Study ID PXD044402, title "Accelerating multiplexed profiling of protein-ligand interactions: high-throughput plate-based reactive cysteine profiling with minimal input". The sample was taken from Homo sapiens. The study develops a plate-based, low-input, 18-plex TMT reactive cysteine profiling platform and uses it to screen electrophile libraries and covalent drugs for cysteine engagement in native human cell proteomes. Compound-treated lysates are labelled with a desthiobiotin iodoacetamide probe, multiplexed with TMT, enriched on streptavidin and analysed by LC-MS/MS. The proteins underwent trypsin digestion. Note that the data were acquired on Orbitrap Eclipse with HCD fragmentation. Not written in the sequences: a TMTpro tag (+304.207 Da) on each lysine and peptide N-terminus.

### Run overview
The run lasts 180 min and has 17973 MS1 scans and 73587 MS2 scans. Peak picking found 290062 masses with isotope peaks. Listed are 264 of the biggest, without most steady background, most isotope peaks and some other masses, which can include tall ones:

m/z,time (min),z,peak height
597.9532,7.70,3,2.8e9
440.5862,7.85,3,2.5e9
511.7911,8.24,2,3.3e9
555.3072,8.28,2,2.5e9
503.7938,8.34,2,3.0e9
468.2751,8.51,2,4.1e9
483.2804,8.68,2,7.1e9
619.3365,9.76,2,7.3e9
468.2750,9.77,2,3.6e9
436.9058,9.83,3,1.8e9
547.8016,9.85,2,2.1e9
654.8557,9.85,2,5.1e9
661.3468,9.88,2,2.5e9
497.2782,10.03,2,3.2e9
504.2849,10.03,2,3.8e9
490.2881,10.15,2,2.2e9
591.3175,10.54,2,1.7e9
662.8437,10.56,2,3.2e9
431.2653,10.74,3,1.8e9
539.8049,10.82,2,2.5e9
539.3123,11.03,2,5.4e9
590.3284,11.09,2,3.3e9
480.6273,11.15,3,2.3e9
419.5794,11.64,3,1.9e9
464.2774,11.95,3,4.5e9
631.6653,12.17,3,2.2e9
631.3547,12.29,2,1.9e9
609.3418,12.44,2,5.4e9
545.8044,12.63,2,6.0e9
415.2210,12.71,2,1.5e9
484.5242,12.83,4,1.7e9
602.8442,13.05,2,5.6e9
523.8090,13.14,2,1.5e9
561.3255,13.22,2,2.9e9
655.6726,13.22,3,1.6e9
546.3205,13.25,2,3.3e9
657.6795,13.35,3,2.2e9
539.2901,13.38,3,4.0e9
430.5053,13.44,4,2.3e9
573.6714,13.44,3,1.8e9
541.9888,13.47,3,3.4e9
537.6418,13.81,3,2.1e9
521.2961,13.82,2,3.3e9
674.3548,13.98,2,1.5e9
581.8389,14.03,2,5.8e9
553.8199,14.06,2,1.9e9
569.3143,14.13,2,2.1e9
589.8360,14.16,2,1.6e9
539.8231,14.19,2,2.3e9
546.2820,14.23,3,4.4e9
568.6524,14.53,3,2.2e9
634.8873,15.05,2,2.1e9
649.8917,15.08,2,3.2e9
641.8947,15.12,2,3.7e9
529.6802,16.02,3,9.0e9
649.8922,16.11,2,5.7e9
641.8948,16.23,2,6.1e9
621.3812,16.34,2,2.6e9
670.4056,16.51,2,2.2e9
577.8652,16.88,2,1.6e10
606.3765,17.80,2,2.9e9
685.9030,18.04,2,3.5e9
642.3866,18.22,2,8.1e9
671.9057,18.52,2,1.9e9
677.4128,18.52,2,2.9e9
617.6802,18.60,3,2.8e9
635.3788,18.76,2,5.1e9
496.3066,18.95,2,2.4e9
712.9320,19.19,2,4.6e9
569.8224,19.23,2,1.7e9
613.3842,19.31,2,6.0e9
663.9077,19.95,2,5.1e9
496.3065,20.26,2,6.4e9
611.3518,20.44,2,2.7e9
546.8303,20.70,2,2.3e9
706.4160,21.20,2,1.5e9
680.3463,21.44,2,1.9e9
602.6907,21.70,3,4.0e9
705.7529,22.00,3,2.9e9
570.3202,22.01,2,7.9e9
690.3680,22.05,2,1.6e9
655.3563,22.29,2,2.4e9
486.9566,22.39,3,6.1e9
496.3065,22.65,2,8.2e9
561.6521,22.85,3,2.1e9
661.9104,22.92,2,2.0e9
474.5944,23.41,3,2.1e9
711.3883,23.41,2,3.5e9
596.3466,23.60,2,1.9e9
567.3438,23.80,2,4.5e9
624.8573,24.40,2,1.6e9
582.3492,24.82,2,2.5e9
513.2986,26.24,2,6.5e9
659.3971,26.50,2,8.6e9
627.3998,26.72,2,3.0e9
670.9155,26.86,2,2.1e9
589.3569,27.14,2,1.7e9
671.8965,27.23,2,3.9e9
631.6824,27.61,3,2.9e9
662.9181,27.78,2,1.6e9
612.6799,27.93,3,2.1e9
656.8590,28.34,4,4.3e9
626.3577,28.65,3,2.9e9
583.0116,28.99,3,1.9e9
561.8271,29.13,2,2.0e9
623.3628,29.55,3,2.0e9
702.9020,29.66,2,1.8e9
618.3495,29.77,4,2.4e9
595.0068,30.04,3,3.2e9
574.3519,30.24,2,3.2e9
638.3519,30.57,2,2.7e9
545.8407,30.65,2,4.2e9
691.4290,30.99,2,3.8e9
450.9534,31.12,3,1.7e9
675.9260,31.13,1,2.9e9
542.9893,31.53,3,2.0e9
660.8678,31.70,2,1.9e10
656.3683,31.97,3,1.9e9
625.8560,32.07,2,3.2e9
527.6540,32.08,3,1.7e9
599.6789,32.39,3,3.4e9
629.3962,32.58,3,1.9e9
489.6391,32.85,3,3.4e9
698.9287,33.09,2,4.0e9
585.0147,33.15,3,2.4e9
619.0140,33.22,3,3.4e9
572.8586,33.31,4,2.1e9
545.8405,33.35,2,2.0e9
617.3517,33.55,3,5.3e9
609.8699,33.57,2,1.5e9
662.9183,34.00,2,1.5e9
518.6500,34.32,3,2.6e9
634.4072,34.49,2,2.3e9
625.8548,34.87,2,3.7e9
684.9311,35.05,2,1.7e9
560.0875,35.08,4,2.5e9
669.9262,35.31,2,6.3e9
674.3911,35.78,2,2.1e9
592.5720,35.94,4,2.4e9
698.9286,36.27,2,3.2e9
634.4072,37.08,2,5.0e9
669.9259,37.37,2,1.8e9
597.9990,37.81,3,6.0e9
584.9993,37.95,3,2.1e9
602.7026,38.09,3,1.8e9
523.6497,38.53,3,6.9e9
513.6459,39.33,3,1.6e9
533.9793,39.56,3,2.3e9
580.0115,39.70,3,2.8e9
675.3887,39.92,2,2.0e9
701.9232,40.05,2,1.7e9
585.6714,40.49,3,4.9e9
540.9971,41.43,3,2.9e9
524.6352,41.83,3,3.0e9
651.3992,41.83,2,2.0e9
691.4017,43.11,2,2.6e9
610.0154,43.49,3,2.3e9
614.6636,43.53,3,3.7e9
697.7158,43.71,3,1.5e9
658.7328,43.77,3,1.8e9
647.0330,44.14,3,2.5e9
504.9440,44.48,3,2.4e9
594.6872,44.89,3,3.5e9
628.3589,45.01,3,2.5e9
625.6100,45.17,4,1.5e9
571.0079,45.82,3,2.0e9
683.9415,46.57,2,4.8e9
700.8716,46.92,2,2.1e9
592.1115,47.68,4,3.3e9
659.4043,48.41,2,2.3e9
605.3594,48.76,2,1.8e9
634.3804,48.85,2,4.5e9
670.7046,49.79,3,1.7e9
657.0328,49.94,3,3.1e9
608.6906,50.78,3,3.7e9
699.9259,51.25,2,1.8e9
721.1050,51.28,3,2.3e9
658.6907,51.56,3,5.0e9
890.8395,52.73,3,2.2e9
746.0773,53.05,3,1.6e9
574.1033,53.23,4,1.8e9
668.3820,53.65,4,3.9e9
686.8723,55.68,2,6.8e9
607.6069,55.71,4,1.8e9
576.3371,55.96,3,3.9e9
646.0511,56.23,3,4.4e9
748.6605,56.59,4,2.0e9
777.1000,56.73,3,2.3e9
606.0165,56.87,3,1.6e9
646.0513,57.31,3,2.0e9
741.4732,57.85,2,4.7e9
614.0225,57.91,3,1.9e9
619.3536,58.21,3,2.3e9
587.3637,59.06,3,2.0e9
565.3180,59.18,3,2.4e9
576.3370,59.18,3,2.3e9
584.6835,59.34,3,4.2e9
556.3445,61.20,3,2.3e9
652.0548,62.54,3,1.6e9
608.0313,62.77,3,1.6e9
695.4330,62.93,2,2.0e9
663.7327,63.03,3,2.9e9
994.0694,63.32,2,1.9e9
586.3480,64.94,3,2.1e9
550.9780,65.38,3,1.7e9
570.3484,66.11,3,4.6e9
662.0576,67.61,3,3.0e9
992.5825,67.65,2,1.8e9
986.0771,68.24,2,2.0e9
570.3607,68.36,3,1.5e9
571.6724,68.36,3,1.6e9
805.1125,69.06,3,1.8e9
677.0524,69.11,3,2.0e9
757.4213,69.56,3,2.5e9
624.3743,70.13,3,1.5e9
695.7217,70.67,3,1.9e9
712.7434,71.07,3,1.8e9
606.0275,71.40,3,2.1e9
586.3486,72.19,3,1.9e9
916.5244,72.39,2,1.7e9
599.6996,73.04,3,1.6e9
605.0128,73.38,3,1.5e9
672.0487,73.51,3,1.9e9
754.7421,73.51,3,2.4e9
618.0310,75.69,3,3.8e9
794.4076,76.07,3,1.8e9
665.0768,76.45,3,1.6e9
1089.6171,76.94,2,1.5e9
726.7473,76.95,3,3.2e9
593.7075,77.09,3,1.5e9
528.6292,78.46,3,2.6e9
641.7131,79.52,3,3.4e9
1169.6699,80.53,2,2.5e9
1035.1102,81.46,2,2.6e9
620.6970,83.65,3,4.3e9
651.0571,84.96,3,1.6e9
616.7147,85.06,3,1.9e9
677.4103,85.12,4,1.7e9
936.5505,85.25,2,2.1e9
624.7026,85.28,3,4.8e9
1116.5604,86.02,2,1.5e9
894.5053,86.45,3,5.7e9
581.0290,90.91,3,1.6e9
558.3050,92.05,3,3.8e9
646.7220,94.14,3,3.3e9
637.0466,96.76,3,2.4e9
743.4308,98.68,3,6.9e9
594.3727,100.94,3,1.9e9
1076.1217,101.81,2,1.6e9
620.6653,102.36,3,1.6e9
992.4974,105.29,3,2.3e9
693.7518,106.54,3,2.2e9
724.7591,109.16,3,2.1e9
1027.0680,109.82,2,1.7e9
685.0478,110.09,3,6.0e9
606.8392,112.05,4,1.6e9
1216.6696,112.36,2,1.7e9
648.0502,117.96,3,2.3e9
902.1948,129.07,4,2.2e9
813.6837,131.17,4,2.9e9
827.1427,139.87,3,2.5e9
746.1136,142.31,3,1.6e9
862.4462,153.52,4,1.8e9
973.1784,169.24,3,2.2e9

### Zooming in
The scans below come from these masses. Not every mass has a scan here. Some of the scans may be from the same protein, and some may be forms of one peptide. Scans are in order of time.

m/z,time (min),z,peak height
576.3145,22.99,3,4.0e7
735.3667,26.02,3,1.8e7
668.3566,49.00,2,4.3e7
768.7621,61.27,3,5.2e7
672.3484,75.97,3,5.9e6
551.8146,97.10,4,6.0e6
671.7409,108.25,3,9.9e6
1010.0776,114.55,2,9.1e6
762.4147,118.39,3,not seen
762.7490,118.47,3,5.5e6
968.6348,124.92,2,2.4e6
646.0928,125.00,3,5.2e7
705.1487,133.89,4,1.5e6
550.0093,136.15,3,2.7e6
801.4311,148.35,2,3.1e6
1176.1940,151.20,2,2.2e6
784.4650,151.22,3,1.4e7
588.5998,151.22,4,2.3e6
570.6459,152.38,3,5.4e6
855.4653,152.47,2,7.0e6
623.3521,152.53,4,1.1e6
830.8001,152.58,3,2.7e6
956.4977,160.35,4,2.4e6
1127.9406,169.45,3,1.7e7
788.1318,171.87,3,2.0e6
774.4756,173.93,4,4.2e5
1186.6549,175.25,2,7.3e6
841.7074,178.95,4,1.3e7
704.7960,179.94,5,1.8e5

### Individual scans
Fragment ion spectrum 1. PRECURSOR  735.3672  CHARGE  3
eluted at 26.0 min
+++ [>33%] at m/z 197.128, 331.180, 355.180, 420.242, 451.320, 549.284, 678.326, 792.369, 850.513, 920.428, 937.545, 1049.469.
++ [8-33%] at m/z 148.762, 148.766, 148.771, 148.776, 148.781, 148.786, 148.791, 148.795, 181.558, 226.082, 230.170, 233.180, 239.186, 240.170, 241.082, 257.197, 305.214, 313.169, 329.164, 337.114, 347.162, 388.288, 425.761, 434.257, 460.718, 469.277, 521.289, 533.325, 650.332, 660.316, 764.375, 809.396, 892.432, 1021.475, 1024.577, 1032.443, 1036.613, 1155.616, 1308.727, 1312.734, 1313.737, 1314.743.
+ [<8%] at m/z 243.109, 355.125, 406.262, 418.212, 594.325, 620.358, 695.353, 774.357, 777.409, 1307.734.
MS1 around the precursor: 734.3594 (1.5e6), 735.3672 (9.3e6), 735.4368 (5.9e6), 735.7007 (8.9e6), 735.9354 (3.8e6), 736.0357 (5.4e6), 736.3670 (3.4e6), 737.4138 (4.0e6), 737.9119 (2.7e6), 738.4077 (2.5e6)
Identified fragments: 451.320 -> y1 +K, 420.242 -> b1 +D, 549.284 -> b2 +E, 678.326 -> b3 +E, 792.369 -> b4 +N, 660.316 -> b3-H2O, 774.357 -> b4-H2O, 521.289 -> a2, 650.332 -> a3, 764.375 -> a4, 305.214 -> whole tag
Possible sequences:
* DEENGEDRDTASEK via the M+1 peak, 30%
* something unlisted, 70%
From: WD repeat-containing protein 43 (WDR43, Q15061), if the peptide is right

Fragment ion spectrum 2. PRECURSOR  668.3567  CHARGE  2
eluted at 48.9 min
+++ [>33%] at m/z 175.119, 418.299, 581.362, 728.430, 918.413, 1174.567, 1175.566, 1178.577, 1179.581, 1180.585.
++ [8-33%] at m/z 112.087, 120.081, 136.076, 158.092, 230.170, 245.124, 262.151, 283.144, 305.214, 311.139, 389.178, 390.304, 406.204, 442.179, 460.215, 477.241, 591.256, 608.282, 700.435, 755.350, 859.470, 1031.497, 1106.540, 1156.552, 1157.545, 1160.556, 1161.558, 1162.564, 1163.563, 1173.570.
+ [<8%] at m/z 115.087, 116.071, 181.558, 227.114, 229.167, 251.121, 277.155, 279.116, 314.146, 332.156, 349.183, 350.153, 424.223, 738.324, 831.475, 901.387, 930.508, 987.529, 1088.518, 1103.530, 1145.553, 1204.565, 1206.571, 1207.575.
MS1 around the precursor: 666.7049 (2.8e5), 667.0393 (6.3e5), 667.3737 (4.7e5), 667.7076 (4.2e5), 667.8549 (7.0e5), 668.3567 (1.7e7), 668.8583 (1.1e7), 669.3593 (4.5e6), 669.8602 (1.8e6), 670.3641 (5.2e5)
Identified fragments: 175.119 -> y1 +R, 262.151 -> y2 +S, 349.183 -> y3 +S, 406.204 -> y4 +G, 477.241 -> y5 +A, 608.282 -> y6 +M, 755.350 -> y7 +F, 918.413 -> y8 +Y, 418.299 -> b1 +I, 581.362 -> b2 +Y, 728.430 -> b3 +F, 859.470 -> b4 +M, 930.508 -> b5 +A, 987.529 -> b6 +G, 158.092 -> y1-NH3, 245.124 -> y2-NH3, 332.156 -> y3-NH3, 389.178 -> y4-NH3, 460.215 -> y5-NH3, 591.256 -> y6-NH3, 738.324 -> y7-NH3, 901.387 -> y8-NH3, 390.304 -> a1, 700.435 -> a3, 831.475 -> a4, 350.153 -> internal FMA, 442.179 -> internal YFM, 112.087 -> Imm-R-NH3, 120.081 -> Imm-F, 136.076 -> Imm-Y, 305.214 -> whole tag
Possible sequences:
* IYFMAGSSR, 99%
From: Endoplasmin (HSP90B1, P14625)

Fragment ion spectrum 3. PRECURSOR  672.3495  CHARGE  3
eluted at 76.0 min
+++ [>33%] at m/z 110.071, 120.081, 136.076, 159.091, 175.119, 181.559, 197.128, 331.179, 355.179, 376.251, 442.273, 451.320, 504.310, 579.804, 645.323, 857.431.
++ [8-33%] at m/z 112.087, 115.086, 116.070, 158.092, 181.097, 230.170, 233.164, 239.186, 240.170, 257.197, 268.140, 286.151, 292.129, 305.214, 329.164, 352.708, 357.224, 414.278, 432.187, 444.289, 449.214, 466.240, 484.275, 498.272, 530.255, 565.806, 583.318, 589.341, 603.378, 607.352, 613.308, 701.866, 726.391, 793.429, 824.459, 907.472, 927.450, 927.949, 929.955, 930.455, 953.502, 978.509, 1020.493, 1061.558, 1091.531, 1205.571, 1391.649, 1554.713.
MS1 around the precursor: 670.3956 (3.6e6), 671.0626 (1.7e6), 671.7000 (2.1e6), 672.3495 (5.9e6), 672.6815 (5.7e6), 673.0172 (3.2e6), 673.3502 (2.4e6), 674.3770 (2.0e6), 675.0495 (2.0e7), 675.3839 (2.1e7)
Identified fragments: 175.119 -> y1 +R, 466.240 -> y3 +YQ, 613.308 -> y4 +F, 726.391 -> y5 +L, 857.431 -> y6 +M, 1020.493 -> y7 +Y, 1091.531 -> y8 +A, 1205.571 -> y9 +N, 1391.649 -> y10 +W, 1554.713 -> y11 +Y, 498.272 -> b5++, 579.804 -> b6++ +Y, 645.323 -> b7++ +M, 701.866 -> b8++ +L, 158.092 -> y1-NH3, 286.151 -> y2-NH3, 449.214 -> y3-NH3, 607.352 -> b2-NH3, 793.429 -> b3-NH3, 907.472 -> b4-NH3, 978.509 -> b5-NH3, 292.129 -> internal YQ, 112.087 -> Imm-R-NH3, 120.081 -> Imm-F, 136.076 -> Imm-Y, 159.091 -> Imm-W, 305.214 -> whole tag
Possible sequences:
* RYWNAYMLFYQR, 99%
From: Ubiquitin carboxyl-terminal hydrolase 24 (USP24, Q9UPU5)

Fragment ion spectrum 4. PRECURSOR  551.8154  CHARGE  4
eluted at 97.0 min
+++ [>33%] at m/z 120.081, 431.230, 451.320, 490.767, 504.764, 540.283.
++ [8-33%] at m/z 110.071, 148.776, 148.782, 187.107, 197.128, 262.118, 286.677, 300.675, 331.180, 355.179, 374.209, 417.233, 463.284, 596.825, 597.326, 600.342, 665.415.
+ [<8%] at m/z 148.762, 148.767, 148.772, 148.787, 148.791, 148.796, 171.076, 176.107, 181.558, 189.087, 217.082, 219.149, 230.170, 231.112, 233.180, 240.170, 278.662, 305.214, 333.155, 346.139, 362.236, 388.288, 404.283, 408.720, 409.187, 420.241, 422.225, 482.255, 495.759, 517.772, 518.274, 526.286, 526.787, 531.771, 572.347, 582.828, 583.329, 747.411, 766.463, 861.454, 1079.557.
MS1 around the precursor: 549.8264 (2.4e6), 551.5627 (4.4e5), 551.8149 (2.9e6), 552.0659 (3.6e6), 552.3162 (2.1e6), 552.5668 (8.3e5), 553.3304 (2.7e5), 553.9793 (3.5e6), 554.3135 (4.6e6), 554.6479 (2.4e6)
Identified fragments: 451.320 -> y1 +K, 665.415 -> y3 +DV, 766.463 -> y4 +T, 362.236 -> b1 +G, 463.284 -> b2 +T, 600.342 -> b3 +H, 300.675 -> b3++, 747.411 -> b4 +F, 374.209 -> b4++, 861.454 -> b5 +N, 431.230 -> b5++, 504.764 -> b6++ +F, 1079.557 -> b7 +A, 540.283 -> b7++, 596.825 -> b8++ +I, 422.225 -> b5-H2O++, 495.759 -> b6-H2O++, 531.771 -> b7-NH3++, 572.347 -> a3, 189.087 -> internal TD-CO, 217.082 -> internal TD, 262.118 -> internal FN, 333.155 -> internal NFA, 409.187 -> internal FNF, 110.071 -> Imm-H, 120.081 -> Imm-F, 305.214 -> whole tag, 597.326 -> b8++ M+1
Possible sequences:
* GTHFNFAIVFTDVK, 99%
From: Histone deacetylase complex subunit SAP18 (SAP18, O00422)

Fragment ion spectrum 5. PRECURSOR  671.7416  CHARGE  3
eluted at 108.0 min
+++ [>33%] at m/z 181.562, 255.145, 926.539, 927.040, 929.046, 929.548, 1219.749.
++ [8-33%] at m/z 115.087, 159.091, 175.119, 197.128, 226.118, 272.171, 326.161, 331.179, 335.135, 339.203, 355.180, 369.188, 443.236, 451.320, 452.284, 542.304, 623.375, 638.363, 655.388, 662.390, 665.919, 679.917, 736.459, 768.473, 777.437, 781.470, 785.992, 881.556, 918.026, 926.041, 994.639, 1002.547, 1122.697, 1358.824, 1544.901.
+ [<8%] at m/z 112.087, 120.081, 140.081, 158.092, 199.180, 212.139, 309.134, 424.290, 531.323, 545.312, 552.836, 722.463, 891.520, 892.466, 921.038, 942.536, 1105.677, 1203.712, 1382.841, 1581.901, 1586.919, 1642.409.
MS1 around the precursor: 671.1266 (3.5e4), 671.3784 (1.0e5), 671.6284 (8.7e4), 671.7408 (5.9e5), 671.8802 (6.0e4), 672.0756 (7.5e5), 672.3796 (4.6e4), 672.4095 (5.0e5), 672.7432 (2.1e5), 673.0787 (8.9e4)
Identified fragments: 175.119 -> y1 +R, 272.171 -> y2 +P, 443.236 -> y4 +GN, 542.304 -> y5 +V, 655.388 -> y6 +L, 768.473 -> y7 +L, 881.556 -> y8 +L, 994.639 -> y9 +L, 1122.697 -> y10 +Q, 1219.749 -> y11 +P, 781.470 -> y13++ +WR, 452.284 -> b1 +F, 638.363 -> b2 +W, 891.520 -> b4 +RP, 623.375 -> b7++ +QLL, 1358.824 -> b8 +L, 679.917 -> b8++, 736.459 -> b9++ +L, 785.992 -> b10++ +V, 158.092 -> y1-NH3, 255.145 -> y2-NH3, 369.188 -> y3-NH3, 1105.677 -> y10-NH3, 1544.901 -> y13-NH3, 777.437 -> b3-NH3, 1002.547 -> b5-NH3, 424.290 -> a1, 226.118 -> internal PQ, 339.203 -> internal PQL, 112.087 -> Imm-R-NH3, 120.081 -> Imm-F, 159.091 -> Imm-W
Possible sequences:
* FWRPQLLLLVGNPR, 99%
From: Solute carrier family 12 member 9 (SLC12A9, Q9BXP2)

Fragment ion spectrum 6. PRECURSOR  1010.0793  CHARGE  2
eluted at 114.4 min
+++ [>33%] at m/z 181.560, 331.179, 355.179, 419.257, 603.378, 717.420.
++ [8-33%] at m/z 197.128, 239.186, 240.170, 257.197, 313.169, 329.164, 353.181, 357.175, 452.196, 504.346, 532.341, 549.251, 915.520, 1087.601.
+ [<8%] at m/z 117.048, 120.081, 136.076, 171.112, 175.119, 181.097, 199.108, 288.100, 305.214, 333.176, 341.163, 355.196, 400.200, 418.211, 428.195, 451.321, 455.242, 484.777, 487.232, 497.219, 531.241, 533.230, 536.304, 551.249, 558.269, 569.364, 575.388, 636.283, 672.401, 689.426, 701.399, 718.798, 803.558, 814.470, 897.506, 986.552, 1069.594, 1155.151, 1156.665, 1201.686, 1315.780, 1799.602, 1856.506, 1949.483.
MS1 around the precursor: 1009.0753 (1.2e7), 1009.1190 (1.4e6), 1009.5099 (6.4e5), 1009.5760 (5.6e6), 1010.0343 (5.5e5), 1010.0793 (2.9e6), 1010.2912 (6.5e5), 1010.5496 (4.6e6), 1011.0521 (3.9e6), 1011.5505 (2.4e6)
Identified fragments: no assignments
Possible sequences: not identified

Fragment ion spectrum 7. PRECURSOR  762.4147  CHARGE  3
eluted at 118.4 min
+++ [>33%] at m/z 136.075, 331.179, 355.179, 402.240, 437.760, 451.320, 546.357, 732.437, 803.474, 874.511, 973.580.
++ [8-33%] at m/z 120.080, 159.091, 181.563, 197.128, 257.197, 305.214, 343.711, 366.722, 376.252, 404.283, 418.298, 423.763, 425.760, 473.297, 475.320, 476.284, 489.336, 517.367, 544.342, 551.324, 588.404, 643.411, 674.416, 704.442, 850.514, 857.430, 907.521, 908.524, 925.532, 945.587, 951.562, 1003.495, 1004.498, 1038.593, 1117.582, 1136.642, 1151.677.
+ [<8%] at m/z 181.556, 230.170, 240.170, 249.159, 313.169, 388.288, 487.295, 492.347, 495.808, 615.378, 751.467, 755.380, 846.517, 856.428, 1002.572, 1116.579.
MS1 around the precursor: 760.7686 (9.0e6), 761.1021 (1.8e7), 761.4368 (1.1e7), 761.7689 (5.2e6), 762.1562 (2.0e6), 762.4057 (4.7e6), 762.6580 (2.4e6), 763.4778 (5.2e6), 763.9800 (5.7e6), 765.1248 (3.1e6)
Identified fragments: 755.380 -> y6, 856.428 -> y7 +T, 1003.495 -> y8 +F, 1116.579 -> y9 +L, 418.298 -> b1 +I, 517.367 -> b2 +V, 588.404 -> b3 +A, 751.467 -> b4 +Y, 925.532 -> b6 +SS, 907.521 -> b6-H2O, 120.080 -> Imm-F, 136.075 -> Imm-Y, 305.214 -> whole tag, 908.524 -> b6-H2O M+1
Possible sequences:
* IVAYSSMILFTSLNHER, 90%
From: Ataxin-10 (ATXN10, Q9UBB4)

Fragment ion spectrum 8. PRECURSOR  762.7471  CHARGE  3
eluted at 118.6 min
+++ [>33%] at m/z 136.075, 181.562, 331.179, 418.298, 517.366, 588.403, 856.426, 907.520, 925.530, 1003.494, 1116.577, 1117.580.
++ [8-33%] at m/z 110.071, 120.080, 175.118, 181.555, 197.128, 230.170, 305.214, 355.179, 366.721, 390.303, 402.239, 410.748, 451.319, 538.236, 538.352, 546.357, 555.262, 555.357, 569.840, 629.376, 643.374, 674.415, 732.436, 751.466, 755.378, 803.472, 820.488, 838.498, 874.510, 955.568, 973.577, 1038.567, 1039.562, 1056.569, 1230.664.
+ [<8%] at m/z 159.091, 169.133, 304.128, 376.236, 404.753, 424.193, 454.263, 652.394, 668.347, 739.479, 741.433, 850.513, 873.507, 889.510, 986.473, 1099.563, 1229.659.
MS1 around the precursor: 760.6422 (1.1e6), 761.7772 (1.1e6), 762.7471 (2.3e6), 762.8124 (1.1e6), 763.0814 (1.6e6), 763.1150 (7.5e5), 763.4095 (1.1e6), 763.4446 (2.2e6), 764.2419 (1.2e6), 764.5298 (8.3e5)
Identified fragments: 175.118 -> y1 +R, 555.262 -> y4 +NHE, 668.347 -> y5 +L, 755.378 -> y6 +S, 856.426 -> y7 +T, 1003.494 -> y8 +F, 1116.577 -> y9 +L, 1229.659 -> y10 +I, 418.298 -> b1 +I, 517.366 -> b2 +V, 588.403 -> b3 +A, 751.466 -> b4 +Y, 838.498 -> b5 +S, 925.530 -> b6 +S, 1056.569 -> b7 +M, 424.193 -> y3-NH3, 538.236 -> y4-NH3, 986.473 -> y8-NH3, 820.488 -> b5-H2O, 907.520 -> b6-H2O, 1038.567 -> b7-H2O, 390.303 -> a1, 110.071 -> Imm-H, 120.080 -> Imm-F, 136.075 -> Imm-Y, 305.214 -> whole tag, 1039.562 -> b7-H2O M+1, 1117.580 -> y9 M+1, 1230.664 -> y10 M+1
Possible sequences:
* IVAYSSMILFTSLNHER via the M+1 peak, 99%
From: Ataxin-10 (ATXN10, Q9UBB4)

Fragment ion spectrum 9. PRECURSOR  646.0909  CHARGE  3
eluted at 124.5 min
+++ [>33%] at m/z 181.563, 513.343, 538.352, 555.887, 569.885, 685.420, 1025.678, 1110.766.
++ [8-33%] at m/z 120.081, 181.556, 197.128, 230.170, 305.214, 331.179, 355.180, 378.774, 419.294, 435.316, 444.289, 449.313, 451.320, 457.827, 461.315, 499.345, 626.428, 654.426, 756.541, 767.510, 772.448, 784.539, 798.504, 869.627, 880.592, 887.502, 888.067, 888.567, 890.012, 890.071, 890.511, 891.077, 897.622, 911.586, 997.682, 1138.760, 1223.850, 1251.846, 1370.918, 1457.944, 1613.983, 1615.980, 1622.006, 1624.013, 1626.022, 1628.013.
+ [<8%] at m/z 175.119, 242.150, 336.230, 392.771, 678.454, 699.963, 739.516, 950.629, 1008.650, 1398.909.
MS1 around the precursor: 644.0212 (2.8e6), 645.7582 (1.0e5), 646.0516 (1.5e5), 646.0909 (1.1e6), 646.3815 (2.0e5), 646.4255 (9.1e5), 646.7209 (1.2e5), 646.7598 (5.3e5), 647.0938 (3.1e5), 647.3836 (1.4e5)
Identified fragments: 451.320 -> y1 +K, 538.352 -> y2 +S, 685.420 -> y3 +F, 798.504 -> y4 +I, 911.586 -> y5 +L, 461.315 -> b1 +R, 336.230 -> b3++ +PL, 784.539 -> b4 +I, 392.771 -> b4++, 897.622 -> b5 +L, 449.313 -> b5++, 1025.678 -> b6 +Q, 513.343 -> b6++, 1138.760 -> b7 +L, 569.885 -> b7++, 1251.846 -> b8 +I, 626.428 -> b8++, 1398.909 -> b9 +F, 699.963 -> b9++, 1457.944 -> y10-H2O, 654.426 -> b3-NH3, 767.510 -> b4-NH3, 880.592 -> b5-NH3, 1008.650 -> b6-NH3, 756.541 -> a4, 869.627 -> a5, 997.682 -> a6, 1110.766 -> a7, 1223.850 -> a8, 1370.918 -> a9, 242.150 -> internal LQ, 678.454 -> internal PLILQL, 120.081 -> Imm-F, 305.214 -> whole tag
Possible sequences:
* RPLILQLIFSK, 99%
From: Dynamin-2 (DNM2, P50570)

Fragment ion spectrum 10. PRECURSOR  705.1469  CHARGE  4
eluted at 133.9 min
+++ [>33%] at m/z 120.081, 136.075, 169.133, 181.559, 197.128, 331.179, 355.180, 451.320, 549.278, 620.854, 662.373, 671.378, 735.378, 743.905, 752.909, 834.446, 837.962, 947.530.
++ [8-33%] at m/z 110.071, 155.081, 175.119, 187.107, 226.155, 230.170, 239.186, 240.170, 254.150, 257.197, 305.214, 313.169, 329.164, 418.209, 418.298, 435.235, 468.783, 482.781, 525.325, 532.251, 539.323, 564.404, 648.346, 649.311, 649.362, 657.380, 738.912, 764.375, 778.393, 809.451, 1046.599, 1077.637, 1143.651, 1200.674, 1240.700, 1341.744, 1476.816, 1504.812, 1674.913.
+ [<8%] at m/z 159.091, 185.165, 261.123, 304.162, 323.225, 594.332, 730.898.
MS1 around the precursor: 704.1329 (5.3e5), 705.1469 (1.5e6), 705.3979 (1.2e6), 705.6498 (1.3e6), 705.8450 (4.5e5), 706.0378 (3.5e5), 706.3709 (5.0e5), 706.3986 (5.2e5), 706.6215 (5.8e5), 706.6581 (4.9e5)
Identified fragments: 175.119 -> y1 +R, 435.235 -> y3 +PY, 549.278 -> y4 +N, 648.346 -> y5 +V, 735.378 -> y6 +S, 834.446 -> y7 +V, 947.530 -> y8 +L, 1046.599 -> y9 +V, 1143.651 -> y10 +P, 1200.674 -> y11 +G, 657.380 -> y12++ +I, 1476.816 -> y13 +Y, 738.912 -> y13++, 482.781 -> b5++, 1077.637 -> b6 +I, 539.323 -> b6++, 1240.700 -> b7 +Y, 620.854 -> b7++, 1341.744 -> b8 +T, 671.378 -> b8++, 1504.812 -> b9 +Y, 752.909 -> b9++, 809.451 -> b10++ +I, 1674.913 -> b11 +G, 837.962 -> b11++, 418.209 -> y3-NH3, 532.251 -> y4-NH3, 662.373 -> b8-H2O++, 743.905 -> b9-H2O++, 155.081 -> internal GP, 169.133 -> internal PV-CO, 187.107 -> internal VS, 197.128 -> internal PV, 254.150 -> internal GPV, 261.123 -> internal PY, 120.081 -> Imm-F, 136.075 -> Imm-Y, 305.214 -> whole tag
Possible sequences:
* FRENLIYTYIGPVLVSVNPYR, 99%
From: Unconventional myosin-Ic (MYO1C, O00159)

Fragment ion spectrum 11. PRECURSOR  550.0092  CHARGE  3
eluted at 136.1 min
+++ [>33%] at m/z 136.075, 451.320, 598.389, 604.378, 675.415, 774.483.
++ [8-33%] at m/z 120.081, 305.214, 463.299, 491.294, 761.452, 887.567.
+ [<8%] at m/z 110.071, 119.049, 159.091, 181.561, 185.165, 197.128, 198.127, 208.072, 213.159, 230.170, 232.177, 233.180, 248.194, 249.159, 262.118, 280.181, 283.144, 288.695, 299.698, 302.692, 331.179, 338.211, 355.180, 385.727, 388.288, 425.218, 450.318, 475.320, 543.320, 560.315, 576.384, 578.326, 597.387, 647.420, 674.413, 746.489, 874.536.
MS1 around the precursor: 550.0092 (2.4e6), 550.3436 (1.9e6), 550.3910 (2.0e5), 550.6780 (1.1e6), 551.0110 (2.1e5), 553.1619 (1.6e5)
Identified fragments: 451.320 -> y1 +K, 598.389 -> y2 +F, 299.698 -> y2++, 761.452 -> y3 +Y, 874.536 -> y4 +L, 491.294 -> b1 +W, 604.378 -> b2 +L, 675.415 -> b3 +A, 774.483 -> b4 +V, 887.567 -> b5 +L, 463.299 -> a1, 576.384 -> a2, 647.420 -> a3, 746.489 -> a4, 185.165 -> internal VL-CO, 213.159 -> internal VL, 120.081 -> Imm-F, 136.075 -> Imm-Y, 159.091 -> Imm-W, 305.214 -> whole tag
Possible sequences:
* WLAVLYFK, 99%
From: Importin-11 (IPO11, Q9UI26)

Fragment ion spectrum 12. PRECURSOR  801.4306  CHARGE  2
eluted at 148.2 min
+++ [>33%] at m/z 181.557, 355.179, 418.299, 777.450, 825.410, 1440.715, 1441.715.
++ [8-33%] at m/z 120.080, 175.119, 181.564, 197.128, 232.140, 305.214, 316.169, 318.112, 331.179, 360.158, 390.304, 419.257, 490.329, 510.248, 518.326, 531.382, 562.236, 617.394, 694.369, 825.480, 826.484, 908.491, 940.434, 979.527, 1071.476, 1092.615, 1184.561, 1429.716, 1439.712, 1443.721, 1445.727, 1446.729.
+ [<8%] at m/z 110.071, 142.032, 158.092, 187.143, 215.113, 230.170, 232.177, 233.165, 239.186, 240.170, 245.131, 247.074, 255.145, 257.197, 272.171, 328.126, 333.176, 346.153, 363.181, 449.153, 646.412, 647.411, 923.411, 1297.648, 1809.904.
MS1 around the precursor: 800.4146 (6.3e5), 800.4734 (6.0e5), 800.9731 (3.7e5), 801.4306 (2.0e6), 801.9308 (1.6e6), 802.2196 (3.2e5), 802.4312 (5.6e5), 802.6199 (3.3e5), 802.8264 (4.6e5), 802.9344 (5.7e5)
Identified fragments: 175.119 -> y1 +R, 232.140 -> y2 +G, 363.181 -> y3 +M, 510.248 -> y4 +F, 694.369 -> y6 +AL, 825.410 -> y7 +M, 940.434 -> y8 +D, 1071.476 -> y9 +M, 1184.561 -> y10 +L, 418.299 -> b1 +L, 531.382 -> b2 +L, 777.450 -> b4 +MD, 908.491 -> b5 +M, 979.527 -> b6 +A, 1092.615 -> b7 +L, 158.092 -> y1-NH3, 215.113 -> y2-NH3, 346.153 -> y3-NH3, 923.411 -> y8-NH3, 390.304 -> a1, 316.169 -> internal MAL, 318.112 -> internal DMA, 360.158 -> internal LMD, 449.153 -> internal MDMA, 120.080 -> Imm-F, 305.214 -> whole tag
Possible sequences:
* LLMDMALFMGR, 99%
From: Nuclear pore complex protein Nup98-Nup96 (NUP98, P52948)

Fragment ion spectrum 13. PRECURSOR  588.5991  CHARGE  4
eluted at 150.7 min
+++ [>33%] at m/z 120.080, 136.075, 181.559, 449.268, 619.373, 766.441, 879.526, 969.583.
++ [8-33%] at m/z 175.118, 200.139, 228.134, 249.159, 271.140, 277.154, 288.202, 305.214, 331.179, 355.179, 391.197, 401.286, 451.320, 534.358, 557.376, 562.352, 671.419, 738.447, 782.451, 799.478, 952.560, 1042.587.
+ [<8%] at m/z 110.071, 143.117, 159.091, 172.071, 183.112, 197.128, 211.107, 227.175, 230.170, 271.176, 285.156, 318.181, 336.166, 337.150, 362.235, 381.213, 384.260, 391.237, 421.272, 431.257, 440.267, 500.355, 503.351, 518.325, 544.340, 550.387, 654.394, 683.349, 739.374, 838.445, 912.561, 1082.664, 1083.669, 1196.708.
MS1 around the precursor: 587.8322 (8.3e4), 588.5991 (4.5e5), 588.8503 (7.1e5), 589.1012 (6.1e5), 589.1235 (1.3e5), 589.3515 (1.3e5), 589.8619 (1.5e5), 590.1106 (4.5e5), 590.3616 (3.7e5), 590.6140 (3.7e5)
Identified fragments: 175.118 -> y1 +R, 288.202 -> y2 +L, 401.286 -> y3 +L, 500.355 -> y4 +V, 557.376 -> y5 +G, 671.419 -> y6 +N, 799.478 -> y7 +Q, 912.561 -> y8 +L, 969.583 -> y9 +G, 1082.664 -> y10 +I, 1196.708 -> y11 +N, 362.235 -> b1 +G, 449.268 -> b2 +S, 562.352 -> b3 +I, 619.373 -> b4 +G, 766.441 -> b5 +F, 879.526 -> b6 +L, 1042.587 -> b7 +Y, 271.176 -> y2-NH3, 384.260 -> y3-NH3, 654.394 -> y6-NH3, 782.451 -> y7-NH3, 952.560 -> y9-NH3, 431.257 -> b2-H2O, 544.340 -> b3-H2O, 421.272 -> a2, 534.358 -> a3, 738.447 -> a5, 172.071 -> internal NG, 200.139 -> internal LN-CO, 227.175 -> internal LL, 228.134 -> internal LN, 249.159 -> internal LY-CO, 271.140 -> internal NGV, 277.154 -> internal LY, 285.156 -> internal NIG, 318.181 -> internal IGF, 391.197 -> internal YLN, 120.080 -> Imm-F, 136.075 -> Imm-Y, 305.214 -> whole tag, 1083.669 -> y10 M+1
Possible sequences:
* GSIGFLYLNIGLQNGVLLR, 99%
From: Splicing factor 3B subunit 3 (SF3B3, Q15393)

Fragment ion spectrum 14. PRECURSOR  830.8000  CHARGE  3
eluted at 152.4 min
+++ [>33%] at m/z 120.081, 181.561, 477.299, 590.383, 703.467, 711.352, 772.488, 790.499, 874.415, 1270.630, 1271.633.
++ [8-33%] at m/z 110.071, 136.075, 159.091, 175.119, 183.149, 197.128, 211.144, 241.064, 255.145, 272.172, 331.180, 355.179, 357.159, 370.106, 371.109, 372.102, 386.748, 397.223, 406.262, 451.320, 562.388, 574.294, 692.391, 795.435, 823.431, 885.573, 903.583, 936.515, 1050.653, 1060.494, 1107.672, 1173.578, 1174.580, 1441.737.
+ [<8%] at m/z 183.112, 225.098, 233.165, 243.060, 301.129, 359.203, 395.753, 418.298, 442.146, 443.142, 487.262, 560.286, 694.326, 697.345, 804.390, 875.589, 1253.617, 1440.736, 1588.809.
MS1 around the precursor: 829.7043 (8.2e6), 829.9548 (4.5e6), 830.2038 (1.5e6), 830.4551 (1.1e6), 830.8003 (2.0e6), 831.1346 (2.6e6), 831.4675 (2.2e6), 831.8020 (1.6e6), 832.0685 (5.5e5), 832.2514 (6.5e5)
Identified fragments: 175.119 -> y1 +R, 272.172 -> y2 +P, 359.203 -> y3 +S, 487.262 -> y4 +Q, 574.294 -> y5 +S, 711.352 -> y6 +H, 874.415 -> y7 +Y, 1060.494 -> y8 +W, 1173.578 -> y9 +L, 1270.630 -> y10 +P, 1440.736 -> y12 +GI, 406.262 -> b1 +T, 477.299 -> b2 +A, 590.383 -> b3 +L, 703.467 -> b4 +L, 790.499 -> b5 +S, 903.583 -> b6 +L, 1050.653 -> b7 +F, 1107.672 -> b8 +G, 255.145 -> y2-NH3, 694.326 -> y6-NH3, 772.488 -> b5-H2O, 885.573 -> b6-H2O, 562.388 -> a3, 875.589 -> a6, 183.149 -> internal IP-CO, 211.144 -> internal IP, 225.098 -> internal HS, 301.129 -> internal YH, 397.223 -> internal PLW, 560.286 -> internal PLWY, 697.345 -> internal PLWYH, 110.071 -> Imm-H, 120.081 -> Imm-F, 136.075 -> Imm-Y, 159.091 -> Imm-W, 1174.580 -> y9 M+1, 1271.633 -> y10 M+1
Possible sequences:
* TALLSLFGIPLWYHSQSPR, 99%
From: SUN domain-containing protein 2 (SUN2, Q9UH99)

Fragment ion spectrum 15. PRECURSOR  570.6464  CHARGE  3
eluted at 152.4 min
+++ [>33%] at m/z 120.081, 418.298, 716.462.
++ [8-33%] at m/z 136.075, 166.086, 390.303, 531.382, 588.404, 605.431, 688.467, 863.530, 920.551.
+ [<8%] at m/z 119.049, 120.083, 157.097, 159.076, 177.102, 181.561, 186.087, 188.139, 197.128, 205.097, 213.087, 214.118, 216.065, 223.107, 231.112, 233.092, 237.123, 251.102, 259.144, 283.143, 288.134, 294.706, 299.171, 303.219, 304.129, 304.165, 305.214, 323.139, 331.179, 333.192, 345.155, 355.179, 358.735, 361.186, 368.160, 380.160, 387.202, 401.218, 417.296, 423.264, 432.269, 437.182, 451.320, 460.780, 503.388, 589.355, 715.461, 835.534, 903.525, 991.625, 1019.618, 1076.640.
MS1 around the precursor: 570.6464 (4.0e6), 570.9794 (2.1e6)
Identified fragments: 166.086 -> y1 +F, 237.123 -> y2 +A, 418.298 -> b1 +L, 531.382 -> b2 +I, 588.404 -> b3 +G, 716.462 -> b4 +Q, 863.530 -> b5 +F, 920.551 -> b6 +G, 1019.618 -> b7 +V, 1076.640 -> b8 +G, 903.525 -> b6-NH3, 390.303 -> a1, 503.388 -> a2, 688.467 -> a4, 835.534 -> a5, 991.625 -> a7, 157.097 -> internal GV, 159.076 -> internal SA, 177.102 -> internal FG-CO, 186.087 -> internal GQ, 205.097 -> internal FG, 214.118 -> internal GVG, 223.107 -> internal YS-CO, 233.092 -> internal YS-H2O, 251.102 -> internal YS, 299.171 -> internal IGQ, 304.165 -> internal FGV, 361.186 -> internal FGVG, 368.160 -> internal GFY, 120.081 -> Imm-F, 136.075 -> Imm-Y, 305.214 -> whole tag
Possible sequences:
* LIGQFGVGFYSAF, 98%
From: Endoplasmin (HSP90B1, P14625) (or a close relative)

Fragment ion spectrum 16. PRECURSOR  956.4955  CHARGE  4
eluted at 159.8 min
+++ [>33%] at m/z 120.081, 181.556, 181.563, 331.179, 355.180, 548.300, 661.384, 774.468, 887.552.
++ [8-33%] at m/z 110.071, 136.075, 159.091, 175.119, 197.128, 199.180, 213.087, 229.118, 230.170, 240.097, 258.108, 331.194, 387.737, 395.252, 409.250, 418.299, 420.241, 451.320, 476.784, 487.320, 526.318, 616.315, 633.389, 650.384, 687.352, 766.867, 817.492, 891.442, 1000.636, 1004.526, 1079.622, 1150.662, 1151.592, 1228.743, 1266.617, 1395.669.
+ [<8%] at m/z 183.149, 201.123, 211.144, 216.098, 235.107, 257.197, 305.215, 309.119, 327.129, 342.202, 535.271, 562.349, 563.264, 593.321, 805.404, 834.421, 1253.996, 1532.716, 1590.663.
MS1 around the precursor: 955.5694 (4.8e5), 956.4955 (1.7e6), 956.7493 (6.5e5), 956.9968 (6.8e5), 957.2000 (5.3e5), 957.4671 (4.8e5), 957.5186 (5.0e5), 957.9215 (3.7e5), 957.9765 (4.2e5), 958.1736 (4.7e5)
Identified fragments: 175.119 -> y1 +R, 616.315 -> y5, 687.352 -> y6 +A, 834.421 -> y7 +F, 891.442 -> y8 +G, 1004.526 -> y9 +I, 1151.592 -> y10 +F, 1266.617 -> y11 +D, 1395.669 -> y12 +E, 1532.716 -> y13 +H, 766.867 -> y13++, 420.241 -> b1 +D, 548.300 -> b2 +Q, 661.384 -> b3 +I, 774.468 -> b4 +L, 887.552 -> b5 +L, 1000.636 -> b6 +L, 1228.743 -> b8 +ID, 633.389 -> a3, 342.202 -> internal LID, 110.071 -> Imm-H, 120.081 -> Imm-F, 136.075 -> Imm-Y, 305.215 -> whole tag
Possible sequences:
* DQILLLIDIEQSYINTNHEDFIGFANAQQR, 99%
From: Dynamin-2 (DNM2, P50570)

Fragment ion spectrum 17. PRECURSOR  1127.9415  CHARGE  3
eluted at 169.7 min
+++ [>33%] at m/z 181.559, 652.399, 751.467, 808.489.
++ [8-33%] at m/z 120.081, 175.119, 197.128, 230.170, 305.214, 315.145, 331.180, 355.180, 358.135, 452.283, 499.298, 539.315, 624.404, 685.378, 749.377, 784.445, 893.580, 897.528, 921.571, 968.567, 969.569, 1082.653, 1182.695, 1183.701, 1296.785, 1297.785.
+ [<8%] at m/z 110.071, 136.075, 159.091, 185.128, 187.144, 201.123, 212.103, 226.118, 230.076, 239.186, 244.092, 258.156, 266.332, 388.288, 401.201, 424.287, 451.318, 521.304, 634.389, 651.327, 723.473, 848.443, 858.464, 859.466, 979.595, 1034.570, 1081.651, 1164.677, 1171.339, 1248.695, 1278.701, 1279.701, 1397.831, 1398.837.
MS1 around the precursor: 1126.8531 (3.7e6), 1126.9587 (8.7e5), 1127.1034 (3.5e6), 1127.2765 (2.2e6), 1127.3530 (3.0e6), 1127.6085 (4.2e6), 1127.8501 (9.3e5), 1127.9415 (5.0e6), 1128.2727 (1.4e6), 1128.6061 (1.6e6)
Identified fragments: 175.119 -> y1 +R, 749.377 -> y5, 848.443 -> y6 +V, 452.283 -> b1 +F, 539.315 -> b2 +S, 652.399 -> b3 +L, 751.467 -> b4 +V, 808.489 -> b5 +G, 921.571 -> b6 +I, 1278.701 -> b10, 258.156 -> y2-CH4SO, 499.298 -> y4-CH4SO, 685.378 -> y5-CH4SO, 784.445 -> y6-CH4SO, 897.528 -> y7-CH4SO, 968.567 -> y8-CH4SO, 1081.651 -> y9-CH4SO, 1182.695 -> y10-CH4SO, 521.304 -> b2-H2O, 634.389 -> b3-H2O, 424.287 -> a1, 624.404 -> a3, 723.473 -> a4, 893.580 -> a6, 358.135 -> internal GGQD, 120.081 -> Imm-F, 159.091 -> Imm-W, 305.214 -> whole tag, 969.569 -> y8-CH4SO M+1, 1082.653 -> y9-CH4SO M+1, 1183.701 -> y10-CH4SO M+1, 1279.701 -> b10 M+1
Possible sequences:
* FSLVGIGGQDLNDGNQTLTLALVWQLM(ox)R via the M+2 peak, 85%
* something unlisted, 15%
From: Plastin-3 (PLS3, P13797)

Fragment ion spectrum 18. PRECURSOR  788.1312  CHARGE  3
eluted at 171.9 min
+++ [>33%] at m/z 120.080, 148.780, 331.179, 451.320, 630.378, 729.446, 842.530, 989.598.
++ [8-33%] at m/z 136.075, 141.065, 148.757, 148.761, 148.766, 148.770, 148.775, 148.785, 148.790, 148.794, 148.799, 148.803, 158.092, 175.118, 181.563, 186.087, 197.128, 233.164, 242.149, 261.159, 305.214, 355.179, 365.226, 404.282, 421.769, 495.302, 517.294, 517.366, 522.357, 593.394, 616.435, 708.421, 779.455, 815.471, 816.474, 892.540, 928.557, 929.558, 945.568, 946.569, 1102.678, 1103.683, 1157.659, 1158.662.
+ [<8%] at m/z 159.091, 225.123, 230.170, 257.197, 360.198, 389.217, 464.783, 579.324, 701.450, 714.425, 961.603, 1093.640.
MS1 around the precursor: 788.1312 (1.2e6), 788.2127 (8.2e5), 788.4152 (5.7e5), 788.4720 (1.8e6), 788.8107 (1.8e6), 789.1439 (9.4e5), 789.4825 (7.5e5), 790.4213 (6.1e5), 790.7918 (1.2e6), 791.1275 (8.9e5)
Identified fragments: 175.118 -> y1 +R, 360.198 -> y3 +NA, 714.425 -> y6 +QLL, 815.471 -> y7 +T, 928.557 -> y8 +L, 464.783 -> y8++, 1157.659 -> y11 +GTA, 404.282 -> b1 +V, 517.366 -> b2 +L, 616.435 -> b3 +V, 945.568 -> b8, 158.092 -> y1-NH3, 120.080 -> Imm-F, 305.214 -> whole tag
Possible sequences:
* VLVGGGTGFIGTALTQLLNAR, 99%
From: Epimerase family protein SDR39U1 (SDR39U1, Q9NRG7)

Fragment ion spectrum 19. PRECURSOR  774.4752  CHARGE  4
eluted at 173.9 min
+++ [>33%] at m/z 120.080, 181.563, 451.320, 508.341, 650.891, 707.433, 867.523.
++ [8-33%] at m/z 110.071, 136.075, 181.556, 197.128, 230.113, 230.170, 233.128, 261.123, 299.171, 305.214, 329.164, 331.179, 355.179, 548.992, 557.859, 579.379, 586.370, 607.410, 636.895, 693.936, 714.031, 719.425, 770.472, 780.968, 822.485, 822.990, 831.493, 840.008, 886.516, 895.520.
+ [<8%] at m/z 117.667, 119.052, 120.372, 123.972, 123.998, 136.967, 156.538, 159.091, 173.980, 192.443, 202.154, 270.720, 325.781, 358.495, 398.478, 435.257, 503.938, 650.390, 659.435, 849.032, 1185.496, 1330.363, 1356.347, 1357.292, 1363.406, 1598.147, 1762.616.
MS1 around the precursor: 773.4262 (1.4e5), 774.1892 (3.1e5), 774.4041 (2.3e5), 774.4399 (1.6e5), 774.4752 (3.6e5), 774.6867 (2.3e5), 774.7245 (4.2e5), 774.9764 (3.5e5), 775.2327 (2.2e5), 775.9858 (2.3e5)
Identified fragments: 451.320 -> y1 +K, 508.341 -> y2 +G, 607.410 -> y3 +V, 770.472 -> y4 +Y, 867.523 -> y5 +P, 557.859 -> b4++, 586.370 -> b5++ +G, 650.891 -> b6++ +E, 707.433 -> b7++ +I, 780.968 -> b8++ +F, 831.493 -> b9++ +T, 895.520 -> b10++ +Q, 822.485 -> b9-H2O++, 886.516 -> b10-H2O++, 230.113 -> internal TQ, 233.128 -> internal PY-CO, 261.123 -> internal PY, 120.080 -> Imm-F, 136.075 -> Imm-Y, 305.214 -> whole tag, 822.990 -> b9-H2O++ M+1
Possible sequences:
* KTYIGEIFTQILVLPYVGK, 99%
From: Serpin B6 (SERPINB6, P35237)

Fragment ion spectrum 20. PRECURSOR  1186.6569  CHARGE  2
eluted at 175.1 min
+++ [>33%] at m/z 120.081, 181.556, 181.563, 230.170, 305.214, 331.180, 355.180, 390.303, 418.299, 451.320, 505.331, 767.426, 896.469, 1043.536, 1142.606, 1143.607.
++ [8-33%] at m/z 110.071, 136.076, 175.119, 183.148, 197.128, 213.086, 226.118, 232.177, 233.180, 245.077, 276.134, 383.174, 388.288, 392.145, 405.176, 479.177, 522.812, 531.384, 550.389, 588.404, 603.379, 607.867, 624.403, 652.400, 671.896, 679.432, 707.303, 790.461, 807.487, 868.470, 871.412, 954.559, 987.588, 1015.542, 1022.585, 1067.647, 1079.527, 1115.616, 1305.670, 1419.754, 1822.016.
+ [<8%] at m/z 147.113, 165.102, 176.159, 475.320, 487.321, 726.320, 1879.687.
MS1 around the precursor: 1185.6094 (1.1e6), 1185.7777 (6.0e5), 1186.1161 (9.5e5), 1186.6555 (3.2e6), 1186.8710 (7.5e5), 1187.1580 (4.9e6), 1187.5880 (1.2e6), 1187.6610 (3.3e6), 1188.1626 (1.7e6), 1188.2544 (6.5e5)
Identified fragments: 451.320 -> y1 +K, 550.389 -> y2 +V, 679.432 -> y3 +E, 807.487 -> y4 +Q, 954.559 -> y5 +F, 1067.647 -> y6 +I, 418.299 -> b1 +I, 505.331 -> b2 +S, 652.400 -> b3 +F, 767.426 -> b4 +D, 896.469 -> b5 +E, 1043.536 -> b6 +F, 1142.606 -> b7 +V, 1305.670 -> b8 +Y, 790.461 -> y4-NH3, 487.321 -> b2-H2O, 390.303 -> a1, 624.403 -> a3, 868.470 -> a5, 1015.542 -> a6, 245.077 -> internal DE, 276.134 -> internal FQ, 392.145 -> internal FDE, 405.176 -> internal FQE, 479.177 -> internal SFDE, 120.081 -> Imm-F, 136.076 -> Imm-Y, 305.214 -> whole tag, 1143.607 -> b7 M+1
Possible sequences:
* ISFDEFVYIFQEVK, 99%
From: Plastin-3 (PLS3, P13797)

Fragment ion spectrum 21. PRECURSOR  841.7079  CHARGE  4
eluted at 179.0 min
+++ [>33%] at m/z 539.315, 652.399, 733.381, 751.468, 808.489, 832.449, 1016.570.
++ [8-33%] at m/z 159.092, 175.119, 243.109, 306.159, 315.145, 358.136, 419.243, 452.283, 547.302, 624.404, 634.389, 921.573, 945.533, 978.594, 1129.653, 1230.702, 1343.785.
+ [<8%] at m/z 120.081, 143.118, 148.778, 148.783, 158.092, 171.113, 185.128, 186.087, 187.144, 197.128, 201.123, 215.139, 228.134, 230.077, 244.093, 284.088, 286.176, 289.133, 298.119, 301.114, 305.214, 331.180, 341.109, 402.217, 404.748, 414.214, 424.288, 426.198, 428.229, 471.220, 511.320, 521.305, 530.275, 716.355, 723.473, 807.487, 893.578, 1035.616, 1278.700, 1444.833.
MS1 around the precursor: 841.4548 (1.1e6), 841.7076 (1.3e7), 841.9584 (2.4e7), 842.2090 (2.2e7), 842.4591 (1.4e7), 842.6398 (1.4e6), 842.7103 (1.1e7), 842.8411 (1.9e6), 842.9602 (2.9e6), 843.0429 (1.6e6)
Identified fragments: 175.119 -> y1 +R, 306.159 -> y2 +M, 419.243 -> y3 +L, 547.302 -> y4 +Q, 733.381 -> y5 +W, 832.449 -> y6 +V, 945.533 -> y7 +L, 1016.570 -> y8 +A, 1129.653 -> y9 +L, 1230.702 -> y10 +T, 1343.785 -> y11 +L, 1444.833 -> y12 +T, 452.283 -> b1 +F, 539.315 -> b2 +S, 652.399 -> b3 +L, 751.468 -> b4 +V, 808.489 -> b5 +G, 921.573 -> b6 +I, 978.594 -> b7 +G, 1035.616 -> b8 +G, 1278.700 -> b10 +QD, 158.092 -> y1-NH3, 289.133 -> y2-NH3, 402.217 -> y3-NH3, 530.275 -> y4-NH3, 716.355 -> y5-NH3, 521.305 -> b2-H2O, 634.389 -> b3-H2O, 424.288 -> a1, 511.320 -> a2, 624.404 -> a3, 723.473 -> a4, 893.578 -> a6, 143.118 -> internal GI-CO, 171.113 -> internal GI, 185.128 -> internal LA, 186.087 -> internal GQ, 187.144 -> internal TL-CO, 197.128 -> internal TL-H2O, 201.123 -> internal SL, 215.139 -> internal TL, 228.134 -> internal LN, 230.077 -> internal ND, 243.109 -> internal NQ, 244.093 -> internal QD, 286.176 -> internal TLA, 301.114 -> internal GQD, 315.145 -> internal WQ, 358.136 -> internal GGQD, 414.214 -> internal VWQ, 428.229 -> internal WQL, 471.220 -> internal QDLN, 120.081 -> Imm-F, 159.092 -> Imm-W, 305.214 -> whole tag
Possible sequences:
* FSLVGIGGQDLNDGNQTLTLALVWQLMR, 99%
From: Plastin-3 (PLS3, P13797)

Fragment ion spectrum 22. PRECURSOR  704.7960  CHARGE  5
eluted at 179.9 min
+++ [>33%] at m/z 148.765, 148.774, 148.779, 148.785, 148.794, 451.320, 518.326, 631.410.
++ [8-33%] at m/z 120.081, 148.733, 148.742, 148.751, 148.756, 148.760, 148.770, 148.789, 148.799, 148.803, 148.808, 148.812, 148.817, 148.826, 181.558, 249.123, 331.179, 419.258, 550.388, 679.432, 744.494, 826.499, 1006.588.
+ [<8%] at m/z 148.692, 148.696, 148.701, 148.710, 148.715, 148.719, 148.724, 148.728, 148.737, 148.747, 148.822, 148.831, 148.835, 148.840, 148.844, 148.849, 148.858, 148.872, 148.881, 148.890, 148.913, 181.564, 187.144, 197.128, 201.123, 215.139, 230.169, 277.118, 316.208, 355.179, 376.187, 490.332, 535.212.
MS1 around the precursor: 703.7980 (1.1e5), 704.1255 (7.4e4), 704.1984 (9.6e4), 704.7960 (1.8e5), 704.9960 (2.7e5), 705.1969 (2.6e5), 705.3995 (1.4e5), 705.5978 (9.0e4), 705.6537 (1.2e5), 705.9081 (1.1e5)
Identified fragments: 451.320 -> y1 +K, 550.388 -> y2 +V, 679.432 -> y3 +E, 826.499 -> y4 +F, 419.258 -> b1 +N, 518.326 -> b2 +V, 631.410 -> b3 +L, 744.494 -> b4 +I, 1006.588 -> b6 +FD, 490.332 -> a2, 376.187 -> internal IFD, 120.081 -> Imm-F
Possible sequences:
* NVLIFDLGGGTFDVSILTIEDGIFEVK, 90%
From: Heat shock cognate 71 kDa protein (HSPA8, P11142) (or a close relative)

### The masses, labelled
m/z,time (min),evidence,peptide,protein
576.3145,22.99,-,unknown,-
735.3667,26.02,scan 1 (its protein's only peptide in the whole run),DEENGEDRDTASEK via the M+1 peak (only a guess),"WDR43, if the peptide is right (rests on one peptide)"
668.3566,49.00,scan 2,IYFMAGSSR,HSP90B1
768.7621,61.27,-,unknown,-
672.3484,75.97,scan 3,RYWNAYMLFYQR,USP24
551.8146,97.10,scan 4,GTHFNFAIVFTDVK,SAP18
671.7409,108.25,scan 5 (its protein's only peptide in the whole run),FWRPQLLLLVGNPR,SLC12A9 (rests on one peptide)
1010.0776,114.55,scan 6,unknown,-
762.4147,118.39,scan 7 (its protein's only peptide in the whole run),IVAYSSMILFTSLNHER,ATXN10 (rests on one peptide)
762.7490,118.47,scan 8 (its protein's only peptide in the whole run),IVAYSSMILFTSLNHER via the M+1 peak,ATXN10 (rests on one peptide)
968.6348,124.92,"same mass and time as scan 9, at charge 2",RPLILQLIFSK,DNM2
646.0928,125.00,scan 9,RPLILQLIFSK,DNM2
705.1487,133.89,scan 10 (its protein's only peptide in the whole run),FRENLIYTYIGPVLVSVNPYR,MYO1C (rests on one peptide)
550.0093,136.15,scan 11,WLAVLYFK,IPO11
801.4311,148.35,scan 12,LLMDMALFMGR,NUP98
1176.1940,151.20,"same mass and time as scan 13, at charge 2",GSIGFLYLNIGLQNGVLLR,SF3B3
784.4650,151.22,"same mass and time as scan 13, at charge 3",GSIGFLYLNIGLQNGVLLR,SF3B3
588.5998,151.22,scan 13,GSIGFLYLNIGLQNGVLLR,SF3B3
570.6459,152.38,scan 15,LIGQFGVGFYSAF,HSP90B1 (or a close relative)
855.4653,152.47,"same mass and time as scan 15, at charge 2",LIGQFGVGFYSAF,HSP90B1 (or a close relative)
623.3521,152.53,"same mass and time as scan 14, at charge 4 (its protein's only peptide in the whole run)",TALLSLFGIPLWYHSQSPR,SUN2 (rests on one peptide)
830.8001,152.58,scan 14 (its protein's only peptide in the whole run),TALLSLFGIPLWYHSQSPR,SUN2 (rests on one peptide)
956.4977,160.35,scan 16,DQILLLIDIEQSYINTNHEDFIGFANAQQR,DNM2
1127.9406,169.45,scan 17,FSLVGIGGQDLNDGNQTLTLALVWQLM(ox)R via the M+2 peak,PLS3
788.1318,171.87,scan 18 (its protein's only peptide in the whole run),VLVGGGTGFIGTALTQLLNAR,SDR39U1 (rests on one peptide)
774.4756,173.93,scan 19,KTYIGEIFTQILVLPYVGK,SERPINB6
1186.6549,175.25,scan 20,ISFDEFVYIFQEVK,PLS3
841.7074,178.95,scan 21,FSLVGIGGQDLNDGNQTLTLALVWQLMR,PLS3
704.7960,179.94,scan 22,NVLIFDLGGGTFDVSILTIEDGIFEVK,HSPA8 (or a close relative)

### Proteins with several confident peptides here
- Scans 2 and 15: 2 peptides of Endoplasmin (HSP90B1, P14625). These scans cover residues 191-203 and 538-546 of its 803 residues. 1 of the peptides could also come from a close relative.
- Scans 9 and 16: 2 peptides of Dynamin-2 (DNM2, P50570). These scans cover residues 67-77 and 473-502 of its 870 residues.
- Scans 17, 20 and 21: 2 peptides of Plastin-3 (PLS3, P13797). These scans cover residues 72-85 and 476-503 of its 630 residues.